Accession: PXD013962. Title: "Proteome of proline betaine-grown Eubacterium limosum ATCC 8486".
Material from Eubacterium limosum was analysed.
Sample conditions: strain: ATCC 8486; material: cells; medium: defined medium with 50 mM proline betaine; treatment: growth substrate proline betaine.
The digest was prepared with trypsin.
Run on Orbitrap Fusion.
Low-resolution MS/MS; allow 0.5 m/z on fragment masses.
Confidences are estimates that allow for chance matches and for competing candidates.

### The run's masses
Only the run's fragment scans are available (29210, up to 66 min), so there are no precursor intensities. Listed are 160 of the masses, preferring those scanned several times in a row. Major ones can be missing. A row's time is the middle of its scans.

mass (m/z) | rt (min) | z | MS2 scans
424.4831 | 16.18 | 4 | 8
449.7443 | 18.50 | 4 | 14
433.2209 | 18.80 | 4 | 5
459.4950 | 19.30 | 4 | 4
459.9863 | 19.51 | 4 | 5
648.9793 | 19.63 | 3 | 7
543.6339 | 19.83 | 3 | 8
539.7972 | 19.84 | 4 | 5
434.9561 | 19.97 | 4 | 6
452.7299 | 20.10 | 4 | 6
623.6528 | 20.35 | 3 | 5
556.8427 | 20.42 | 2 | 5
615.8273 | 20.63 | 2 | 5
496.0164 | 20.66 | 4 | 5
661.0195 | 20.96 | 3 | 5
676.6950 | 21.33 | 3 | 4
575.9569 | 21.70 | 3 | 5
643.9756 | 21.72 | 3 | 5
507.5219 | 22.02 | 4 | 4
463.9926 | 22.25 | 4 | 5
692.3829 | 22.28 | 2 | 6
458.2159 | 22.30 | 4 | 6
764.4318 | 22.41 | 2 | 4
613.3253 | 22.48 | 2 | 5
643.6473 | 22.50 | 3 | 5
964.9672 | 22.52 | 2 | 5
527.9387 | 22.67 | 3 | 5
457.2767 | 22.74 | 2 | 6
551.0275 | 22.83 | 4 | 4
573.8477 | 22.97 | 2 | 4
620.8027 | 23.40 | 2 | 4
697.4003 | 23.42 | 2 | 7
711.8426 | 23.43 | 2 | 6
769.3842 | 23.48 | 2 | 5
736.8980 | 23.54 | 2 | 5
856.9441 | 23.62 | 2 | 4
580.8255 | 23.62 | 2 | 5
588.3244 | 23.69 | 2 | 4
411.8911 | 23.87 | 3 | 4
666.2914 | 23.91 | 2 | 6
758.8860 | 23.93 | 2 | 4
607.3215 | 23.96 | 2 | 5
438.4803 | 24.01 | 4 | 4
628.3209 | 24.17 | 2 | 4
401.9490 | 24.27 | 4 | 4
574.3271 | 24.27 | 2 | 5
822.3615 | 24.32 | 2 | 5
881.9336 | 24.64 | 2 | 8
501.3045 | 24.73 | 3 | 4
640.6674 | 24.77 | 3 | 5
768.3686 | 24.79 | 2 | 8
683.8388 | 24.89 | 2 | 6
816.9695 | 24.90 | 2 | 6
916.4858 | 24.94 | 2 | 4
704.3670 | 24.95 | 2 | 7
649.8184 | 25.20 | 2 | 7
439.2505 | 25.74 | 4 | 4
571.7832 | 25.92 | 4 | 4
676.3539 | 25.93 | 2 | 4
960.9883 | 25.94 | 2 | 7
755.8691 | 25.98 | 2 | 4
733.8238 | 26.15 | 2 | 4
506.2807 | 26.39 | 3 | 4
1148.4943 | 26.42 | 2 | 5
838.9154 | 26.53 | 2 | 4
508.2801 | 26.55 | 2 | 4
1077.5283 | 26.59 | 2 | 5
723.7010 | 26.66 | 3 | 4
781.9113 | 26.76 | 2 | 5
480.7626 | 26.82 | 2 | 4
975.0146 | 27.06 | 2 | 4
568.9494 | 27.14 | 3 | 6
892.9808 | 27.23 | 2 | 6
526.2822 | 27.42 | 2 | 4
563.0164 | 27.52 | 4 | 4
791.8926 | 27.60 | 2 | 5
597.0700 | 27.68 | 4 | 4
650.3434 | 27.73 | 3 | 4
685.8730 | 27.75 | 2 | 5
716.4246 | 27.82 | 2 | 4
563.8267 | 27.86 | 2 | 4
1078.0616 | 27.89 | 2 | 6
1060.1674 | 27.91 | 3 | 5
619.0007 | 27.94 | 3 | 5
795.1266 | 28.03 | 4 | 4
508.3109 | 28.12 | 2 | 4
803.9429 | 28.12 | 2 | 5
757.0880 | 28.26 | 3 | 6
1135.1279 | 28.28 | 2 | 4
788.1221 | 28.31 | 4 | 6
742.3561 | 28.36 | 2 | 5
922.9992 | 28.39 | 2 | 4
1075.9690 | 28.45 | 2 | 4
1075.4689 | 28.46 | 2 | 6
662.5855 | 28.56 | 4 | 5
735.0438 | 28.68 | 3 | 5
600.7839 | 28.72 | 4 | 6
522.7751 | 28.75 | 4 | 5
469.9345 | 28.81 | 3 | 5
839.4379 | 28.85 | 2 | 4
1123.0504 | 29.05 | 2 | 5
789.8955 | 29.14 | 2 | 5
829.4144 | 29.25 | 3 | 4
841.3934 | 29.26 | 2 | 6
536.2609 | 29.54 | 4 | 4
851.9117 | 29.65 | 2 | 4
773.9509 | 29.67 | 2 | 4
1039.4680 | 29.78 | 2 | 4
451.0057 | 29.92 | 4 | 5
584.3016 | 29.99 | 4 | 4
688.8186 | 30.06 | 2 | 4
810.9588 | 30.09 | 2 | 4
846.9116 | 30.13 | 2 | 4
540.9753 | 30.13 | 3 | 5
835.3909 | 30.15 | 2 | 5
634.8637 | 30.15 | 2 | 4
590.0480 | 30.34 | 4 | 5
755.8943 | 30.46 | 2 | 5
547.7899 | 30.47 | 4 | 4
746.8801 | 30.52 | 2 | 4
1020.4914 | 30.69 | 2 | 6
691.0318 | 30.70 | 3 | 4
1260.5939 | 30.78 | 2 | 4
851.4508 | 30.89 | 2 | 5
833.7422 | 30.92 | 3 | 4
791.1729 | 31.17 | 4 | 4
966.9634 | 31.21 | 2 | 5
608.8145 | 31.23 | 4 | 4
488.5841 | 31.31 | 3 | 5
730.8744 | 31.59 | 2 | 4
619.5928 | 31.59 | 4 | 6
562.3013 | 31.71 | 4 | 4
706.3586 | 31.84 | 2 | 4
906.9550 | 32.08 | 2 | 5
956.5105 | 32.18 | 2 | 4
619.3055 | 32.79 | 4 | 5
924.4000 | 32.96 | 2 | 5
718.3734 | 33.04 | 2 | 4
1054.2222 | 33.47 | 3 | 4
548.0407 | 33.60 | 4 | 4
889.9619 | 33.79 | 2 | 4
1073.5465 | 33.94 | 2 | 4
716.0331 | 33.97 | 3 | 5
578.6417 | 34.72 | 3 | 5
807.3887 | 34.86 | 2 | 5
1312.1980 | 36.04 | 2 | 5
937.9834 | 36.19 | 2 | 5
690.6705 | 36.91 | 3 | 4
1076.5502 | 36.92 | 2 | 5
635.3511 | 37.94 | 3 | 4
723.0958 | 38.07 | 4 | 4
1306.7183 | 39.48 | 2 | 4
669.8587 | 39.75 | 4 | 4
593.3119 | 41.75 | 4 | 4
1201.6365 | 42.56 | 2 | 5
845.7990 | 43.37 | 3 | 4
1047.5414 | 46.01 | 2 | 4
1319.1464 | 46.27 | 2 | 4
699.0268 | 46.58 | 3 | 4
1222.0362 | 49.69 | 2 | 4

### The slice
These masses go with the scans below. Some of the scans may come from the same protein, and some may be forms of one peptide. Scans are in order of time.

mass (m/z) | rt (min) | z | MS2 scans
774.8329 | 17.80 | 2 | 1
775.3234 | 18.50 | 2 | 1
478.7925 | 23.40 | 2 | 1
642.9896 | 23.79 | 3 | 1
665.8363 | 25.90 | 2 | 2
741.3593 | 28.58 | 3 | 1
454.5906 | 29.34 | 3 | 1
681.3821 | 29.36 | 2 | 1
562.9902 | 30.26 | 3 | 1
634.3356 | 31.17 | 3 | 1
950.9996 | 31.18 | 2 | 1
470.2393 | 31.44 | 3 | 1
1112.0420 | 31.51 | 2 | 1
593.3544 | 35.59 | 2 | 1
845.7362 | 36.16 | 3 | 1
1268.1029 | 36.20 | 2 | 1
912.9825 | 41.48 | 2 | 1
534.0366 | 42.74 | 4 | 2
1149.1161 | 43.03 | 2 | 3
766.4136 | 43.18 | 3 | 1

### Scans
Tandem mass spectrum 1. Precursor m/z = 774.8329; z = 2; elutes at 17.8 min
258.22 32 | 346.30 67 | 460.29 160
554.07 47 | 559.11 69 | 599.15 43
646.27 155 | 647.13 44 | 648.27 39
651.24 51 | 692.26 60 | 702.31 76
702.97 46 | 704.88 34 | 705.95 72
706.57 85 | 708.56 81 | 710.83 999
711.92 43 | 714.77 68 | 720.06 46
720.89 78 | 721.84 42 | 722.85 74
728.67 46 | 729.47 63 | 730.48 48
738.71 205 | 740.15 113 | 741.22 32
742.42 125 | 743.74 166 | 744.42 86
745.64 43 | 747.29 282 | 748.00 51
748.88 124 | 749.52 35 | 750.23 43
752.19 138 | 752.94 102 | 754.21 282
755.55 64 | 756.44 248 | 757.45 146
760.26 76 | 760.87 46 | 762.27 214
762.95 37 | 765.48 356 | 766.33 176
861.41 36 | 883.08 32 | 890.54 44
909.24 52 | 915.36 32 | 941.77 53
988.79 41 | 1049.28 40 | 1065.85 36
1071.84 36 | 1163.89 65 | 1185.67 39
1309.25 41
Match: GAPC[+57.0215]SDADESVNQAK (confidence 99%)
From: Toll/interleukin-1 receptor domain-containing protein (B2M23_09290, A0AAC9W2I4)
Annotated peaks: y3 = 346.30 | y4 = 460.29 | y6 = 646.27 | y8 = 890.54 | y13(2+) = 710.83 | b8-H2O = 756.44 | prec-H2O(2+) = 765.48 | y6 13C = 647.13 | b8-H2O 13C = 757.45

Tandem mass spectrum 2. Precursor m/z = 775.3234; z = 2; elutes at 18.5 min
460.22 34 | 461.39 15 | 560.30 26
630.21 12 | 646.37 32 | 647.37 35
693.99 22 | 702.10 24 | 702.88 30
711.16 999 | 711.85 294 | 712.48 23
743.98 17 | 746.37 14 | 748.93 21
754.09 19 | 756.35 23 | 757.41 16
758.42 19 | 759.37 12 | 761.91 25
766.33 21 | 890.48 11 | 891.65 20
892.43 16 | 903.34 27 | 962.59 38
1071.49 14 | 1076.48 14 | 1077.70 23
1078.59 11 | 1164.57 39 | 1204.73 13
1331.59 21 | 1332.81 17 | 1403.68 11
Match: GAPC[+57.0215]SDADESVN[+0.9840]QAK (confidence 80%); alternatively GAPC[+57.0215]SDADESVNQ[+0.9840]AK (confidence 15%)
The peaks do not settle the modification site.
From: Toll/interleukin-1 receptor domain-containing protein (B2M23_09290, A0AAC9W2I4)
Annotated peaks (top candidate): y6 = 647.37 | y9 = 962.59 | y10 = 1077.70 | y11 = 1164.57 | y13(2+) = 711.16 | b9 = 903.34 | b8-H2O = 756.35 | prec-H2O(2+) = 766.33 | y10 13C = 1078.59

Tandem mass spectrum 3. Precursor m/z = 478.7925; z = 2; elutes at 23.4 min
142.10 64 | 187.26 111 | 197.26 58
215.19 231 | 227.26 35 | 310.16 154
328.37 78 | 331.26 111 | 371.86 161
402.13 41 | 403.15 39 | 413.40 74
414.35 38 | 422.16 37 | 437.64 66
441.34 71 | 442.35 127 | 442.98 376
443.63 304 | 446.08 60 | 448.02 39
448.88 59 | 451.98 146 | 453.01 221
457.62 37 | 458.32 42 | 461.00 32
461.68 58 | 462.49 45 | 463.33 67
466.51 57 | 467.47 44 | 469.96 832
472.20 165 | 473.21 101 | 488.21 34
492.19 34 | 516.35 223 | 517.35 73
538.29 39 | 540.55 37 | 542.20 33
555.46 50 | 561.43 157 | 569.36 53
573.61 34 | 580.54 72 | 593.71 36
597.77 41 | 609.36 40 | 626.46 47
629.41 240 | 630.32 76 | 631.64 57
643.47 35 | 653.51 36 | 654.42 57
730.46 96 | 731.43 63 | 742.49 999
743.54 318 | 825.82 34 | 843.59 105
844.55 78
Match: ITLINASPK (confidence 99%)
From: NAD(P)H-dependent oxidoreductase (PTZ04_07985, A0ABT5UMN5)
Annotated peaks: y3 = 331.26 | y5 = 516.35 | y6 = 629.41 | y7 = 742.49 | y7(2+) = 371.86 | y8 = 843.59 | b2 = 215.19 | b3 = 328.37 | b4 = 441.34 | b5 = 555.46 | b6 = 626.46 | y2-NH3 = 227.26 | b2-H2O = 197.26 | b3-H2O = 310.16 | b5-NH3 = 538.29 | b6-NH3 = 609.36 | a2 = 187.26 | prec-H2O(2+) = 469.96 | y5 13C = 517.35 | y6 13C = 630.32 | y7 13C = 743.54

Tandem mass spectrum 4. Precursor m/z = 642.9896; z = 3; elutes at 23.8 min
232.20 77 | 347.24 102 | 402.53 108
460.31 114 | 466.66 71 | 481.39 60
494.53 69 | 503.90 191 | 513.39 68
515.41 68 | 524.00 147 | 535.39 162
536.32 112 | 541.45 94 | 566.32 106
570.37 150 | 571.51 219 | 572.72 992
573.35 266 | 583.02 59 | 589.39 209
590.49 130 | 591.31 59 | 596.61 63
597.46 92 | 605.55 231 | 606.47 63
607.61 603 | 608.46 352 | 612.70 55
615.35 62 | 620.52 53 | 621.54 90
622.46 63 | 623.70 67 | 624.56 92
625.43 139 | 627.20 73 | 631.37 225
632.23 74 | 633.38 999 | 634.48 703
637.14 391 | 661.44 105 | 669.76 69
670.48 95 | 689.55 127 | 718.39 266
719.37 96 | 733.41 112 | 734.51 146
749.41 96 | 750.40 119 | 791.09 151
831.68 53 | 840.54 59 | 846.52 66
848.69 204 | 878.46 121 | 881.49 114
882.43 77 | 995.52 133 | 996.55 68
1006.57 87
Match: HKPVIEVENYEEIDGR (confidence 99%)
From: DUF6530 family protein (B2M23_02425, A0AAC9QRP4)
Annotated peaks: y2 = 232.20 | y3 = 347.24 | y4 = 460.31 | y5 = 589.39 | y6 = 718.39 | y7 = 881.49 | y8 = 995.52 | y12(2+) = 733.41 | y14(2+) = 831.68 | b7(2+) = 402.53 | b9(2+) = 524.00 | b10(2+) = 605.55 | b12(2+) = 734.51 | b13(2+) = 791.09 | b14(2+) = 848.69 | b14(3+) = 566.32 | prec-H2O(3+) = 637.14 | y6 13C = 719.37 | y7 13C = 882.43 | y8 13C = 996.55

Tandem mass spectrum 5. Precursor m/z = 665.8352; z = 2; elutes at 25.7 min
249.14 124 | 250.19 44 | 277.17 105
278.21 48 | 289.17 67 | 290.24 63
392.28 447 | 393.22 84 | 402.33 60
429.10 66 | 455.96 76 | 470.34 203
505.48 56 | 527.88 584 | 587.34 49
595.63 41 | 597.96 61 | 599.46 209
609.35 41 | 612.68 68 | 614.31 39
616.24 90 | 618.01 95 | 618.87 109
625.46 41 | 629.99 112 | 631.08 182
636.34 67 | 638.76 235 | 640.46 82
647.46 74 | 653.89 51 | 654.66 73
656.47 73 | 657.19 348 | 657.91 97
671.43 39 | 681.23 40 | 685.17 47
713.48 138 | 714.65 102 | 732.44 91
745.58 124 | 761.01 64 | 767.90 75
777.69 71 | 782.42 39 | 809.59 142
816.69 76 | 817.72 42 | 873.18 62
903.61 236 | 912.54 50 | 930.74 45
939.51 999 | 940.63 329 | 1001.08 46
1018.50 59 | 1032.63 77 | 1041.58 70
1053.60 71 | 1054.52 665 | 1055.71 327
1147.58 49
Match: LYDPENPVIDR (confidence 99%)
From: DUF6530 family protein (B2M23_02425, A0AAC9QRP4)
Annotated peaks: y5 = 599.46 | y6 = 713.48 | y8 = 939.51 | y8(2+) = 470.34 | y9 = 1054.52 | y9(2+) = 527.88 | y10(2+) = 609.35 | b2 = 277.17 | b3 = 392.28 | b6 = 732.44 | b9 = 1041.58 | a2 = 249.14 | prec-H2O(2+) = 657.19 | b3 13C = 393.22 | y8 13C = 940.63 | y9 13C = 1055.71

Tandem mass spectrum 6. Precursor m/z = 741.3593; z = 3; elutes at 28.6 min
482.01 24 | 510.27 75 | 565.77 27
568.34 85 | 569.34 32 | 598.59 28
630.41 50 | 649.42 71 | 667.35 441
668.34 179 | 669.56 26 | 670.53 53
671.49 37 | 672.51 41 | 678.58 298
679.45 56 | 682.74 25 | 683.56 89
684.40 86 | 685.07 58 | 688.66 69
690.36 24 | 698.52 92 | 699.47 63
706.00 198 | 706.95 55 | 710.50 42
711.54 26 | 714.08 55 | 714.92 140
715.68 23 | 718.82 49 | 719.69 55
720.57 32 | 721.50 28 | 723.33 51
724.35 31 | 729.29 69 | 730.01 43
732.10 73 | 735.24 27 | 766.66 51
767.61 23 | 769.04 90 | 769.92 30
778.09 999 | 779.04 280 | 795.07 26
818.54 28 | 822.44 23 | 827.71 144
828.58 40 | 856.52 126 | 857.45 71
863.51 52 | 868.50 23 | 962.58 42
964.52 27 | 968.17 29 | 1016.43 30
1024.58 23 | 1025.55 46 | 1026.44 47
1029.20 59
Match: unassigned

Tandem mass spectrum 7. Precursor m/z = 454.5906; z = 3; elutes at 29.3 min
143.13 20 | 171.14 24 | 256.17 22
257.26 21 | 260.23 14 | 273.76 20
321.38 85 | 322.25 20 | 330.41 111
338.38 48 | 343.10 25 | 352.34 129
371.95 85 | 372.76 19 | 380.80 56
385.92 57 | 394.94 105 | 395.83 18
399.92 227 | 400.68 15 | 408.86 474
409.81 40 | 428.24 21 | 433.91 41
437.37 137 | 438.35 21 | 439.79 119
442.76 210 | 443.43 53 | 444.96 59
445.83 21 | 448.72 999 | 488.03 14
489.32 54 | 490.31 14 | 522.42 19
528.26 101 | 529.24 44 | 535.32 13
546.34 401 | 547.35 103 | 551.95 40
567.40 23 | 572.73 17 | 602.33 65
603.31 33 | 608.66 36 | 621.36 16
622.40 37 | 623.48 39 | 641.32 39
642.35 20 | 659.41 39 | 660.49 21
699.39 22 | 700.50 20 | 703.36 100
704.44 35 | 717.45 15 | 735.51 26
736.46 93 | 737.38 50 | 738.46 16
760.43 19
Match: FHFAVTLGTQLK (confidence 99%)
From: Toll/interleukin-1 receptor domain-containing protein (B2M23_09290, A0AAC9W2I4)
Annotated peaks: y4 = 489.32 | y5 = 546.34 | y6 = 659.41 | y6(2+) = 330.41 | y7(2+) = 380.80 | b5 = 602.33 | b6 = 703.36 | b6(2+) = 352.34 | b7(2+) = 408.86 | b8(2+) = 437.37 | b10(2+) = 551.95 | y5-H2O = 528.26 | y6-H2O(2+) = 321.38 | y7-H2O(2+) = 371.95 | b7-H2O(2+) or y11-H2O(3+) = 399.92 | prec-H2O(3+) = 448.72 | y4 13C = 490.31 | y5-H2O 13C = 529.24 | y5 13C = 547.35 | b5 13C = 603.31 | y6 13C = 660.49 | b6 13C = 704.44

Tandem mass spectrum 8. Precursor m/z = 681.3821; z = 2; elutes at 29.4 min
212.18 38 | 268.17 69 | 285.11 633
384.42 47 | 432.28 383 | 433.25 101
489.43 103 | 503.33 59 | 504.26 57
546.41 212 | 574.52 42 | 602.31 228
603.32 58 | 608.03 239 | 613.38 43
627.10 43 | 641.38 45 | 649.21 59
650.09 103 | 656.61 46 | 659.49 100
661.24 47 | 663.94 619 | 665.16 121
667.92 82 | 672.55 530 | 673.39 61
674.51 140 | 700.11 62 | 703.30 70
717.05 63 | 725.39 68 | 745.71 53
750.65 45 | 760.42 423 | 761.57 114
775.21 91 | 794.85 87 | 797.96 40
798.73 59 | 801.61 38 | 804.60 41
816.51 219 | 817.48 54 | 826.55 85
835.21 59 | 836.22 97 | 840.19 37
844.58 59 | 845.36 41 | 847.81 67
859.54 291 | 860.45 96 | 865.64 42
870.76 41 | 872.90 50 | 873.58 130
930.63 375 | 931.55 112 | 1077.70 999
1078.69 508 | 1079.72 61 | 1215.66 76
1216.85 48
Same neutral mass as scan 7, in a different charge state and at about the same time. Recurring here: that scan's b5, b6, y4, y5 and y6.
Match: FHFAVTLGTQLK (confidence 99%)
From: Toll/interleukin-1 receptor domain-containing protein (B2M23_09290, A0AAC9W2I4)
Annotated peaks: y4 = 489.43 | y5 = 546.41 | y6 = 659.49 | y7 = 760.42 | y8 = 859.54 | y9 = 930.63 | y10 = 1077.70 | y11(2+) = 608.03 | b2 = 285.11 | b3 = 432.28 | b4 = 503.33 | b5 = 602.31 | b6 = 703.30 | b7 = 816.51 | b8 = 873.58 | b11 = 1215.66 | y6-H2O = 641.38 | b2-NH3 = 268.17 | a5 = 574.52 | prec-H2O(2+) = 672.55 | b3 13C = 433.25 | b5 13C = 603.32 | y7 13C = 761.57 | b7 13C = 817.48 | y8 13C = 860.45 | y9 13C = 931.55 | y10 13C = 1078.69 | b11 13C = 1216.85

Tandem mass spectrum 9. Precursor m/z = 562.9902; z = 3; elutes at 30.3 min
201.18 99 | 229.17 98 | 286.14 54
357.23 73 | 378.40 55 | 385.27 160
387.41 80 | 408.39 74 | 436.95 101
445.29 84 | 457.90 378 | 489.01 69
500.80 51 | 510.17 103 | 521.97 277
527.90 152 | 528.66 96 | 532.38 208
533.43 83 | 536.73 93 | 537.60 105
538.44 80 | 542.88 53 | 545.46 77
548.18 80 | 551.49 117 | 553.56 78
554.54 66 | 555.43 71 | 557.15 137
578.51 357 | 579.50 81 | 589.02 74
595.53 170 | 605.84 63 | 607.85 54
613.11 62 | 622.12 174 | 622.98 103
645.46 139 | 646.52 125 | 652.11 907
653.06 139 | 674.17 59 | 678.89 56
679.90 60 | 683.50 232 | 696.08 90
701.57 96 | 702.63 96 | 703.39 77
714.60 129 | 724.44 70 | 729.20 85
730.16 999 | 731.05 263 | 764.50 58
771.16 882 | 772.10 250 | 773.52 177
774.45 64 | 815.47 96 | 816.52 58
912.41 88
Match: RPVYEGLVQLSNAIK (confidence 99%)
From: NAD(P)H-dependent oxidoreductase (PTZ04_07985, A0ABT5UMN5)
Annotated peaks: y4 = 445.29 | y5 = 532.38 | y7 = 773.52 | y7(2+) = 387.41 | y8(2+) = 436.95 | b7 = 815.47 | b7(2+) = 408.39 | b8(2+) = 457.90 | b10(2+) = 578.51 | b11(2+) = 622.12 | b12(2+) = 678.89 | b13(2+) = 714.60 | b14(2+) = 771.16 | y7-H2O(2+) = 378.40 | y10(2+) or b9(2+) = 521.97 | y6 or b5 = 645.46 | prec-H2O(3+) = 557.15 | y5 13C = 533.43 | y7 13C = 774.45 | b7 13C = 816.52

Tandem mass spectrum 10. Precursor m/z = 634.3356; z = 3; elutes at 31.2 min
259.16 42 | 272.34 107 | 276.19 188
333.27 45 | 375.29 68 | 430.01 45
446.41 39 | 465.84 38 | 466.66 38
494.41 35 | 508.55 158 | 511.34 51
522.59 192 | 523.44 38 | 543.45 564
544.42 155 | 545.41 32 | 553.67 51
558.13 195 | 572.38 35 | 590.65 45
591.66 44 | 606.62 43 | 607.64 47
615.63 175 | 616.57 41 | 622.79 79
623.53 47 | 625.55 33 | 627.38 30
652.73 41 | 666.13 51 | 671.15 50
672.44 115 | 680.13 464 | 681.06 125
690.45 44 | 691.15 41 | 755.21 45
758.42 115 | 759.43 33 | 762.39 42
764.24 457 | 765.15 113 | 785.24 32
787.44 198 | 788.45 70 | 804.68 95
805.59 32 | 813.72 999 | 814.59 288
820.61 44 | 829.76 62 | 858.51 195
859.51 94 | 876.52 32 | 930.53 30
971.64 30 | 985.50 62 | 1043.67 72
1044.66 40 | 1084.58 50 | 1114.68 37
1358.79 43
Match: FQVFLSHALADEPLASR (confidence 99%)
From: Toll/interleukin-1 receptor domain-containing protein (B2M23_09290, A0AAC9W2I4)
Annotated peaks: y3 = 333.27 | y4 = 446.41 | y5 = 543.45 | y5(2+) = 272.34 | y6 = 672.44 | y7 = 787.44 | y8 = 858.51 | y8(2+) = 430.01 | y9 = 971.64 | y13(2+) = 690.45 | y14(2+) = 764.24 | y15(2+) = 813.72 | b2 = 276.19 | b3 = 375.29 | b8 = 930.53 | b8(2+) = 465.84 | b9 = 1043.67 | b9(2+) = 522.59 | b10 = 1114.68 | b10(2+) = 558.13 | b11(2+) = 615.63 | b12 = 1358.79 | b12(2+) = 680.13 | b15(2+) = 820.61 | y15-H2O(2+) = 804.68 | b2-NH3 = 259.16 | y5 13C = 544.42 | y7 13C = 788.45 | b9 13C = 1044.66

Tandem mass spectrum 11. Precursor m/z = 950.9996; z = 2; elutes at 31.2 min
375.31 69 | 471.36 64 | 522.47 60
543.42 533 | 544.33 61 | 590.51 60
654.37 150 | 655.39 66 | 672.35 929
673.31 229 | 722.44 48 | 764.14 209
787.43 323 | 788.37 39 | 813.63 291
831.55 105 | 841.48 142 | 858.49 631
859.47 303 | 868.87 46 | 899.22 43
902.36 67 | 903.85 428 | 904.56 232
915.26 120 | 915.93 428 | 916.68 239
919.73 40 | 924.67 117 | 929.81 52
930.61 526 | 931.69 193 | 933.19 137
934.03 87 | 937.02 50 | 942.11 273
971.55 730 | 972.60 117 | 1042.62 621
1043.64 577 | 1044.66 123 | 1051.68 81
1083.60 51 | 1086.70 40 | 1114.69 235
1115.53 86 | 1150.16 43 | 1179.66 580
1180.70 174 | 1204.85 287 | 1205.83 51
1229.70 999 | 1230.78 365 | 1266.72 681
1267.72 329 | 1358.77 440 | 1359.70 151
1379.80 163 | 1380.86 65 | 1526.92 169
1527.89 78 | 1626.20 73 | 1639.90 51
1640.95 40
The same neutral mass as scan 10, in a different charge state and at about the same time. The peaks in common include that scan's b12, y5, y6, y7, y8, y9, y14(2+) and y15(2+).
Match: FQVFLSHALADEPLASR (confidence 99%)
From: Toll/interleukin-1 receptor domain-containing protein (B2M23_09290, A0AAC9W2I4)
Annotated peaks: y5 = 543.42 | y6 = 672.35 | y7 = 787.43 | y8 = 858.49 | y9 = 971.55 | y10 = 1042.62 | y11 = 1179.66 | y11(2+) = 590.51 | y12 = 1266.72 | y13 = 1379.80 | y14 = 1526.92 | y14(2+) = 764.14 | y15(2+) = 813.63 | b3 = 375.31 | b6 = 722.44 | b8 = 930.61 | b10 = 1114.69 | b11 = 1229.70 | b12 = 1358.77 | b15 = 1639.90 | y6-H2O = 654.37 | a7 = 831.55 | a10 = 1086.70 | b7-H2O or y8-NH3 = 841.48 | prec-H2O(2+) = 942.11 | y5 13C = 544.33 | y6 13C = 673.31 | y7 13C = 788.37 | b8 13C = 931.69 | y9 13C = 972.60 | b10 13C = 1115.53 | y11 13C = 1180.70 | b11 13C = 1230.78 | y12 13C = 1267.72 | b12 13C = 1359.70 | y13 13C = 1380.86 | y14 13C = 1527.89 | b15 13C = 1640.95

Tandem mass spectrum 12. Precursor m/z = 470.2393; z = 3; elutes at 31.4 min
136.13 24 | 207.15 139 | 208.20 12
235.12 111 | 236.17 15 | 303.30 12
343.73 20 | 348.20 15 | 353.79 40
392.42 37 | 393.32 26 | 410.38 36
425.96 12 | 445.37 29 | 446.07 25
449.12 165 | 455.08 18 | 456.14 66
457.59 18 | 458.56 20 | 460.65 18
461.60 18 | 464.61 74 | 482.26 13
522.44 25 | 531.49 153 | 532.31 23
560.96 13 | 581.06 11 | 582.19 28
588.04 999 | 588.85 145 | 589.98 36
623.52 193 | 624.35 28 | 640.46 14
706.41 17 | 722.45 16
Match: YALEILSHFC[+57.0215]R (confidence 99%)
From: NAD(P)H-dependent oxidoreductase (PTZ04_07985, A0ABT5UMN5)
Annotated peaks: y5(2+) = 353.79 | y6(2+) = 410.38 | y8(2+) = 531.49 | y9(2+) = 588.04 | y9(3+) = 392.42 | y10(2+) = 623.52 | b2 = 235.12 | y8-H2O(2+) = 522.44 | a2 = 207.15 | a4 = 449.12

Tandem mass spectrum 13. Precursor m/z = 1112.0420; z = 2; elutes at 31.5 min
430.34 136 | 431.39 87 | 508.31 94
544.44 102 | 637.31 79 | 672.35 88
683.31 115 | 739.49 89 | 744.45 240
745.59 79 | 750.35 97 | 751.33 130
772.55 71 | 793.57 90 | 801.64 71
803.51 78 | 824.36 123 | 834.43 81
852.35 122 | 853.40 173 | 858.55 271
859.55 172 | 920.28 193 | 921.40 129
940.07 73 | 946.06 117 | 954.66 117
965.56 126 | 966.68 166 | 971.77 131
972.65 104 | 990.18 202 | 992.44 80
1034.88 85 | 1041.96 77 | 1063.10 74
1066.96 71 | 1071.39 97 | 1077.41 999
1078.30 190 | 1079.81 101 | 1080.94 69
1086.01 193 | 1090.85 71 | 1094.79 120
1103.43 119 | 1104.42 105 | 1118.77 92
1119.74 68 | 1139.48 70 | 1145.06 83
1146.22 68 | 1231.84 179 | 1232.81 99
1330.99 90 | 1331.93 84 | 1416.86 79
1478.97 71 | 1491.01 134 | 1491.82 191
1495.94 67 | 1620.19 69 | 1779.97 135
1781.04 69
Match: MIAQC[+57.0215]EC[+57.0215]VIFLNPYHSLK (confidence 99%)
From: Toll/interleukin-1 receptor domain-containing protein (B2M23_09290, A0AAC9W2I4)
Annotated peaks: y6 = 744.45 | y7 = 858.55 | y8 = 971.77 | y9 = 1118.77 | y10 = 1231.84 | y11 = 1330.99 | y12 = 1491.01 | y14 = 1779.97 | y16(2+) = 990.18 | b8 = 992.44 | y13-H2O(2+) = 801.64 | a9 = 1077.41 | y8-NH3 or y15(2+) = 954.66 | prec-H2O(2+) = 1103.43 | y6 13C = 745.59 | y7 13C = 859.55 | y9 13C = 1119.74 | y10 13C = 1232.81 | y11 13C = 1331.93 | y14 13C = 1781.04

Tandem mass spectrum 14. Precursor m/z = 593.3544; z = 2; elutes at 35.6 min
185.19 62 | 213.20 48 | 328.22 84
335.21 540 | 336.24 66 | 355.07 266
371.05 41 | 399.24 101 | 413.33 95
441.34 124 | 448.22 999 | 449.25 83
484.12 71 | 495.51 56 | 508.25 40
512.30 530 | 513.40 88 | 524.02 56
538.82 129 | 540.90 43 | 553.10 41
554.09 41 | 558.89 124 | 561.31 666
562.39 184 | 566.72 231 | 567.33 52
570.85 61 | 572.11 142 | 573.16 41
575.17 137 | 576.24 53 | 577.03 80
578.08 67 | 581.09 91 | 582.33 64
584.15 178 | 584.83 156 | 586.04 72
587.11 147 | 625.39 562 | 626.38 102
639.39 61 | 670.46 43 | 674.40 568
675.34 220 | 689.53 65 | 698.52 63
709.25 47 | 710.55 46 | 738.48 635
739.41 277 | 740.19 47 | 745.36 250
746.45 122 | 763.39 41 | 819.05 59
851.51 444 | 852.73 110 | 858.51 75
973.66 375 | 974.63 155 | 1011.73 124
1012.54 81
Match: VIDLAILIC[+57.0215]R (confidence 99%)
From: DUF6530 family protein (B2M23_02425, A0AAC9QRP4)
Annotated peaks: y2 = 335.21 | y3 = 448.22 | y4 = 561.31 | y5 = 674.40 | y6 = 745.36 | y7 = 858.51 | y8 = 973.66 | b2 = 213.20 | b3 = 328.22 | b4 = 441.34 | b5 = 512.30 | b6 = 625.39 | b7 = 738.48 | b8 = 851.51 | b9 = 1011.73 | a2 = 185.19 | a4 = 413.33 | a7 = 710.55 | y3 13C = 449.25 | b5 13C = 513.40 | y4 13C = 562.39 | b6 13C = 626.38 | y5 13C = 675.34 | b7 13C = 739.41 | y6 13C = 746.45 | y8 13C = 974.63 | b9 13C = 1012.54

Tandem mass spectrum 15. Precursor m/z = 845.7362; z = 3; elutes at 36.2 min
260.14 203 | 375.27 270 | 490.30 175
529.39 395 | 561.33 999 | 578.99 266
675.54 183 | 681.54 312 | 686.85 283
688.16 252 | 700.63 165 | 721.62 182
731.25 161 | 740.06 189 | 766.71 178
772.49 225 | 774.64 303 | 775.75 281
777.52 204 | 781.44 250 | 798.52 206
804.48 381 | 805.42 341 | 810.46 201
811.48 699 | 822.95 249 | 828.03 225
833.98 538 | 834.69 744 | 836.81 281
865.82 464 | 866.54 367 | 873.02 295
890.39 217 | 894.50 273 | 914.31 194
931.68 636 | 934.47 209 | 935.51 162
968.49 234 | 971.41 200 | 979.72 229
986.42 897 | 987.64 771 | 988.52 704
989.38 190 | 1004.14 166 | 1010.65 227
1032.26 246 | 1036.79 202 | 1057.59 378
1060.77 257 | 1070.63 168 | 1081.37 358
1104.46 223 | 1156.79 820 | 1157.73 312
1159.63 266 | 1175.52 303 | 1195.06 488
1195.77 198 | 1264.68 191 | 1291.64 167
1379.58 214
Match: VGLQGDAMTIAVDTDNEMIDADIK (confidence 90%)
From: DUF6530 family protein (B2M23_02425, A0AAC9QRP4)
Annotated peaks: y2 = 260.14 | y3 = 375.27 | y5 = 561.33 | y8 = 934.47 | y11 = 1264.68 | y12 = 1379.58 | y13(2+) = 740.06 | b8 = 772.49 | b10 = 986.42 | b11 = 1057.59 | b12 = 1156.79 | b12(2+) = 578.99 | b14(2+) = 686.85 | b17(2+) = 865.82 | b18(2+) = 931.68 | b21(2+) = 1081.37 | b23(2+) = 1195.06 | y15-H2O(2+) = 822.95 | b10-H2O = 968.49 | b20-H2O(2+) = 1036.79 | b12 13C = 1157.73

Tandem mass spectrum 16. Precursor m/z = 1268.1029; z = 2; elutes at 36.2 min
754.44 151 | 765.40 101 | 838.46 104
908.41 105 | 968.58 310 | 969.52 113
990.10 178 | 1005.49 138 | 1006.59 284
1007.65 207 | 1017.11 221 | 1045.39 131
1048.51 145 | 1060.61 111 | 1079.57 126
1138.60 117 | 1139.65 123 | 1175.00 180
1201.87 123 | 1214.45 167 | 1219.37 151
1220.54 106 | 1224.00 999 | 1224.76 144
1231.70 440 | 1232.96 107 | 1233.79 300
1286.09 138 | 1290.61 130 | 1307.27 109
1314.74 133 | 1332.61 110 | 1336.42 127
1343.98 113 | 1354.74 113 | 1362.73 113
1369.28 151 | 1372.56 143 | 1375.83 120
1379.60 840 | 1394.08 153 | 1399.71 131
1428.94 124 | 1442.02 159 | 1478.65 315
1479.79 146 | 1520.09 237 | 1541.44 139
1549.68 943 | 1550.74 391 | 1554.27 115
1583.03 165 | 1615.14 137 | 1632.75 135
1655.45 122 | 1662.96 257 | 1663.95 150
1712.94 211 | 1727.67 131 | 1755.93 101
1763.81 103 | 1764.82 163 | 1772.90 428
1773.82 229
Match: VGLQGDAMTIAVDTDNEMIDADIK (confidence 90%)
From: DUF6530 family protein (B2M23_02425, A0AAC9QRP4)
Annotated peaks: y9 = 1048.51 | y12 = 1379.60 | y13 = 1478.65 | y14 = 1549.68 | y15 = 1662.96 | y16 = 1763.81 | b14 = 1372.56 | b8-H2O = 754.44 | b10-H2O = 968.58 | b12-H2O = 1138.60 | b12-NH3 = 1139.65 | b14-H2O = 1354.74 | y13 13C = 1479.79 | y14 13C = 1550.74 | y15 13C = 1663.95

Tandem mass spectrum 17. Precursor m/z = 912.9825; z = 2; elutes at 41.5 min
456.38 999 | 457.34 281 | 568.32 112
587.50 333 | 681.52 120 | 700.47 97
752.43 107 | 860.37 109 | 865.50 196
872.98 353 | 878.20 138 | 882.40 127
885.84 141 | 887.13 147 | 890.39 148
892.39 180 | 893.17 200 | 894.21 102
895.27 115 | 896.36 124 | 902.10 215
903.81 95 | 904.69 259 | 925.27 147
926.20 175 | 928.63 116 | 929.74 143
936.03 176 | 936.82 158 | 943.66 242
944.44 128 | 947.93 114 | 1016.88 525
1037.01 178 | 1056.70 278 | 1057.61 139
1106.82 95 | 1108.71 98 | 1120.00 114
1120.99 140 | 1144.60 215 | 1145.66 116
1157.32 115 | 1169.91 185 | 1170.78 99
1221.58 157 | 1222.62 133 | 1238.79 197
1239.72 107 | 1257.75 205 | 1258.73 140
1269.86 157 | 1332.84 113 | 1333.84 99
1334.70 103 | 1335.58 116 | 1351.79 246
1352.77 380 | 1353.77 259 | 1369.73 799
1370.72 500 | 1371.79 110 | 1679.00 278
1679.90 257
Match: GSFSNYILNELMPLVK (confidence 99%)
From: NAD(P)H-dependent oxidoreductase (PTZ04_07985, A0ABT5UMN5)
Annotated peaks: y4 = 456.38 | y5 = 587.50 | y6 = 700.47 | y8 = 943.66 | y9 = 1056.70 | y10 = 1169.91 | y11 = 1332.84 | b11 = 1238.79 | b12 = 1369.73 | b15 = 1679.00 | b7-NH3 = 752.43 | b8-NH3 = 865.50 | b10-NH3 = 1108.71 | b12-H2O = 1351.79 | b12-NH3 = 1352.77 | y4 13C = 457.34 | y9 13C = 1057.61 | y10 13C = 1170.78 | b11 13C = 1239.72 | y11 13C = 1333.84 | b12-NH3 13C = 1353.77 | b12 13C = 1370.72 | b15 13C = 1679.90

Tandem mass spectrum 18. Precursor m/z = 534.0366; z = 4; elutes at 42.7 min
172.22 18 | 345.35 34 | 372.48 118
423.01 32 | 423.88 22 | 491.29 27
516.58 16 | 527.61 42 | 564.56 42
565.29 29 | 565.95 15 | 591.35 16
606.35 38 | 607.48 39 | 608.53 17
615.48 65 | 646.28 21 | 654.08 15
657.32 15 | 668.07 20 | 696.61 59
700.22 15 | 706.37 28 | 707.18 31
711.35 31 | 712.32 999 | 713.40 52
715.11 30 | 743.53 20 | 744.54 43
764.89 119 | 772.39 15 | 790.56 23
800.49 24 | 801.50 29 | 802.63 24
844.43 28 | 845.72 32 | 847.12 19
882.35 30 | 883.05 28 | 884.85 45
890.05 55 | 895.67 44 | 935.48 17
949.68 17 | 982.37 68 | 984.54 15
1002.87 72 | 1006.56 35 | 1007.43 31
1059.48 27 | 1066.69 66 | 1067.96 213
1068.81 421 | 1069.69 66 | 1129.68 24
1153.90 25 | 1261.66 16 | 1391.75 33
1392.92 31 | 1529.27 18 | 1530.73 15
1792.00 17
Match: none found

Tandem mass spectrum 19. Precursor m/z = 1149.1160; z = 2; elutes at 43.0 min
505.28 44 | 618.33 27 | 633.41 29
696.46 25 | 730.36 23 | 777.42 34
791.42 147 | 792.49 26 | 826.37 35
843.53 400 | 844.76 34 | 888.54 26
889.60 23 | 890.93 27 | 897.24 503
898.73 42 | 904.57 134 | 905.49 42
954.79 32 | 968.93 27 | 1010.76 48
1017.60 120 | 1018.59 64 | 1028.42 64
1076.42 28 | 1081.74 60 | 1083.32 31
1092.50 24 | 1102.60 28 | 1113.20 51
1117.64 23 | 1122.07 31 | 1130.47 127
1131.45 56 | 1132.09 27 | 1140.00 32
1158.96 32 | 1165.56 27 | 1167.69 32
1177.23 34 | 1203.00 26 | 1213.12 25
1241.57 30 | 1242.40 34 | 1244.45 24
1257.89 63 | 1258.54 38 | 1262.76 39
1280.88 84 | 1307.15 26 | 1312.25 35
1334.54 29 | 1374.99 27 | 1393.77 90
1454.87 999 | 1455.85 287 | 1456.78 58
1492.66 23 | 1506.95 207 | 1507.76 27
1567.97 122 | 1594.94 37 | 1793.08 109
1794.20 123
Match: IEFDPQLPNLLLLSAEDLEK (confidence 99%)
From: Toll/interleukin-1 receptor domain-containing protein (B2M23_09290, A0AAC9W2I4)
Annotated peaks: y5 = 633.41 | y7 = 791.42 | y8 = 904.57 | y9 = 1017.60 | y13 = 1454.87 | y14 = 1567.97 | y16 = 1793.08 | y16(2+) = 897.24 | b4 = 505.28 | b6 = 730.36 | b7 = 843.53 | b10 = 1167.69 | b11 = 1280.88 | b12 = 1393.77 | b13 = 1506.95 | b7-NH3 = 826.37 | b11-H2O = 1262.76 | y7 13C = 792.49 | y8 13C = 905.49 | y9 13C = 1018.59 | y13 13C = 1455.85 | b13 13C = 1507.76 | y16 13C = 1794.20

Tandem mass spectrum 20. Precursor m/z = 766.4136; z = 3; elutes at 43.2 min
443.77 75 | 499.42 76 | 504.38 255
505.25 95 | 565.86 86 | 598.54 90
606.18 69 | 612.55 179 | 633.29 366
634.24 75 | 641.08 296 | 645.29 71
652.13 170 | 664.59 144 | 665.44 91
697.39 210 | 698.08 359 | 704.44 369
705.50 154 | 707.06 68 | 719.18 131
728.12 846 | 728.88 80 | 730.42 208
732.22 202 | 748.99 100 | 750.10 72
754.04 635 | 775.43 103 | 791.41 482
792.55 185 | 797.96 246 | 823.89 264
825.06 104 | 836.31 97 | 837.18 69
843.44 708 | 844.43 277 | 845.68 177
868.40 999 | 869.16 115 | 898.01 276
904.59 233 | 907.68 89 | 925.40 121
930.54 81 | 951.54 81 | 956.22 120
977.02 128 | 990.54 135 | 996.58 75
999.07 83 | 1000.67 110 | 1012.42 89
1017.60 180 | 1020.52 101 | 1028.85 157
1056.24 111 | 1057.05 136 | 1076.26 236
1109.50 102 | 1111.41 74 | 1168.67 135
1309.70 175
The same neutral mass as scan 19, at another charge and at about the same time. The peaks in common include that scan's b6, b7, y5, y7, y8 and y9.
Match: IEFDPQLPNLLLLSAEDLEK (confidence 99%)
From: Toll/interleukin-1 receptor domain-containing protein (B2M23_09290, A0AAC9W2I4)
Annotated peaks: y4 = 504.38 | y5 = 633.29 | y6 = 704.44 | y7 = 791.41 | y8 = 904.59 | y9 = 1017.60 | y10(2+) = 565.86 | y13(2+) = 728.12 | b6 = 730.42 | b7 = 843.44 | b11(2+) = 641.08 | b12(2+) = 697.39 | b13(2+) = 754.04 | b19(2+) = 1076.26 | y5 13C = 634.24 | y6 13C = 705.50 | y7 13C = 792.55 | b7 13C = 844.43

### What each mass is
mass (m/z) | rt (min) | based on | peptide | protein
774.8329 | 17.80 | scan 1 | GAPC[+57.0215]SDADESVNQAK | Toll/interleukin-1 receptor domain-containing protein (A0AAC9W2I4)
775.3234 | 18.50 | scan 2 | GAPC[+57.0215]SDADESVN[+0.9840]QAK (site uncertain) | Toll/interleukin-1 receptor domain-containing protein (A0AAC9W2I4)
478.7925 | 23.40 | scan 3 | ITLINASPK | NAD(P)H-dependent oxidoreductase (A0ABT5UMN5)
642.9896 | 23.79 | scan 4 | HKPVIEVENYEEIDGR | DUF6530 family protein (A0AAC9QRP4)
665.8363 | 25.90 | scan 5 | LYDPENPVIDR | DUF6530 family protein (A0AAC9QRP4)
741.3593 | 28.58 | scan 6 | unknown | -
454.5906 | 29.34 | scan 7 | FHFAVTLGTQLK | Toll/interleukin-1 receptor domain-containing protein (A0AAC9W2I4)
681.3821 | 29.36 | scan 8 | FHFAVTLGTQLK | Toll/interleukin-1 receptor domain-containing protein (A0AAC9W2I4)
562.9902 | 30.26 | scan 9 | RPVYEGLVQLSNAIK | NAD(P)H-dependent oxidoreductase (A0ABT5UMN5)
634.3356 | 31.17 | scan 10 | FQVFLSHALADEPLASR | Toll/interleukin-1 receptor domain-containing protein (A0AAC9W2I4)
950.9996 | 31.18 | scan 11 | FQVFLSHALADEPLASR | Toll/interleukin-1 receptor domain-containing protein (A0AAC9W2I4)
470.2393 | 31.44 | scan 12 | YALEILSHFC[+57.0215]R | NAD(P)H-dependent oxidoreductase (A0ABT5UMN5)
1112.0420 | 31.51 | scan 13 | MIAQC[+57.0215]EC[+57.0215]VIFLNPYHSLK | Toll/interleukin-1 receptor domain-containing protein (A0AAC9W2I4)
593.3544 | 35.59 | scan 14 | VIDLAILIC[+57.0215]R | DUF6530 family protein (A0AAC9QRP4)
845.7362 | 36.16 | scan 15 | VGLQGDAMTIAVDTDNEMIDADIK | DUF6530 family protein (A0AAC9QRP4)
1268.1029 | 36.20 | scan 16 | VGLQGDAMTIAVDTDNEMIDADIK | DUF6530 family protein (A0AAC9QRP4)
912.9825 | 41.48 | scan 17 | GSFSNYILNELMPLVK | NAD(P)H-dependent oxidoreductase (A0ABT5UMN5)
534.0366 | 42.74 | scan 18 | unknown | -
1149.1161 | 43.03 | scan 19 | IEFDPQLPNLLLLSAEDLEK | Toll/interleukin-1 receptor domain-containing protein (A0AAC9W2I4)
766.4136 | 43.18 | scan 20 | IEFDPQLPNLLLLSAEDLEK | Toll/interleukin-1 receptor domain-containing protein (A0AAC9W2I4)

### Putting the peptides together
- Scans 1, 2, 7, 8, 10, 11, 13, 19 and 20: 5 peptides of Toll/interleukin-1 receptor domain-containing protein (B2M23_09290, A0AAC9W2I4). These scans cover residues 20-34, 64-80, 127-144 and 176-207 of its 233 residues.
- Scans 3, 9, 12 and 17: 4 peptides of NAD(P)H-dependent oxidoreductase (PTZ04_07985, A0ABT5UMN5). These scans cover residues 3-11, 14-29, 107-117 and 149-163 of its 208 residues.
- Scans 4, 5, 14, 15 and 16: 4 peptides of DUF6530 family protein (B2M23_02425, A0AAC9QRP4). These scans cover residues 9-24, 73-82 and 97-131 of its 160 residues.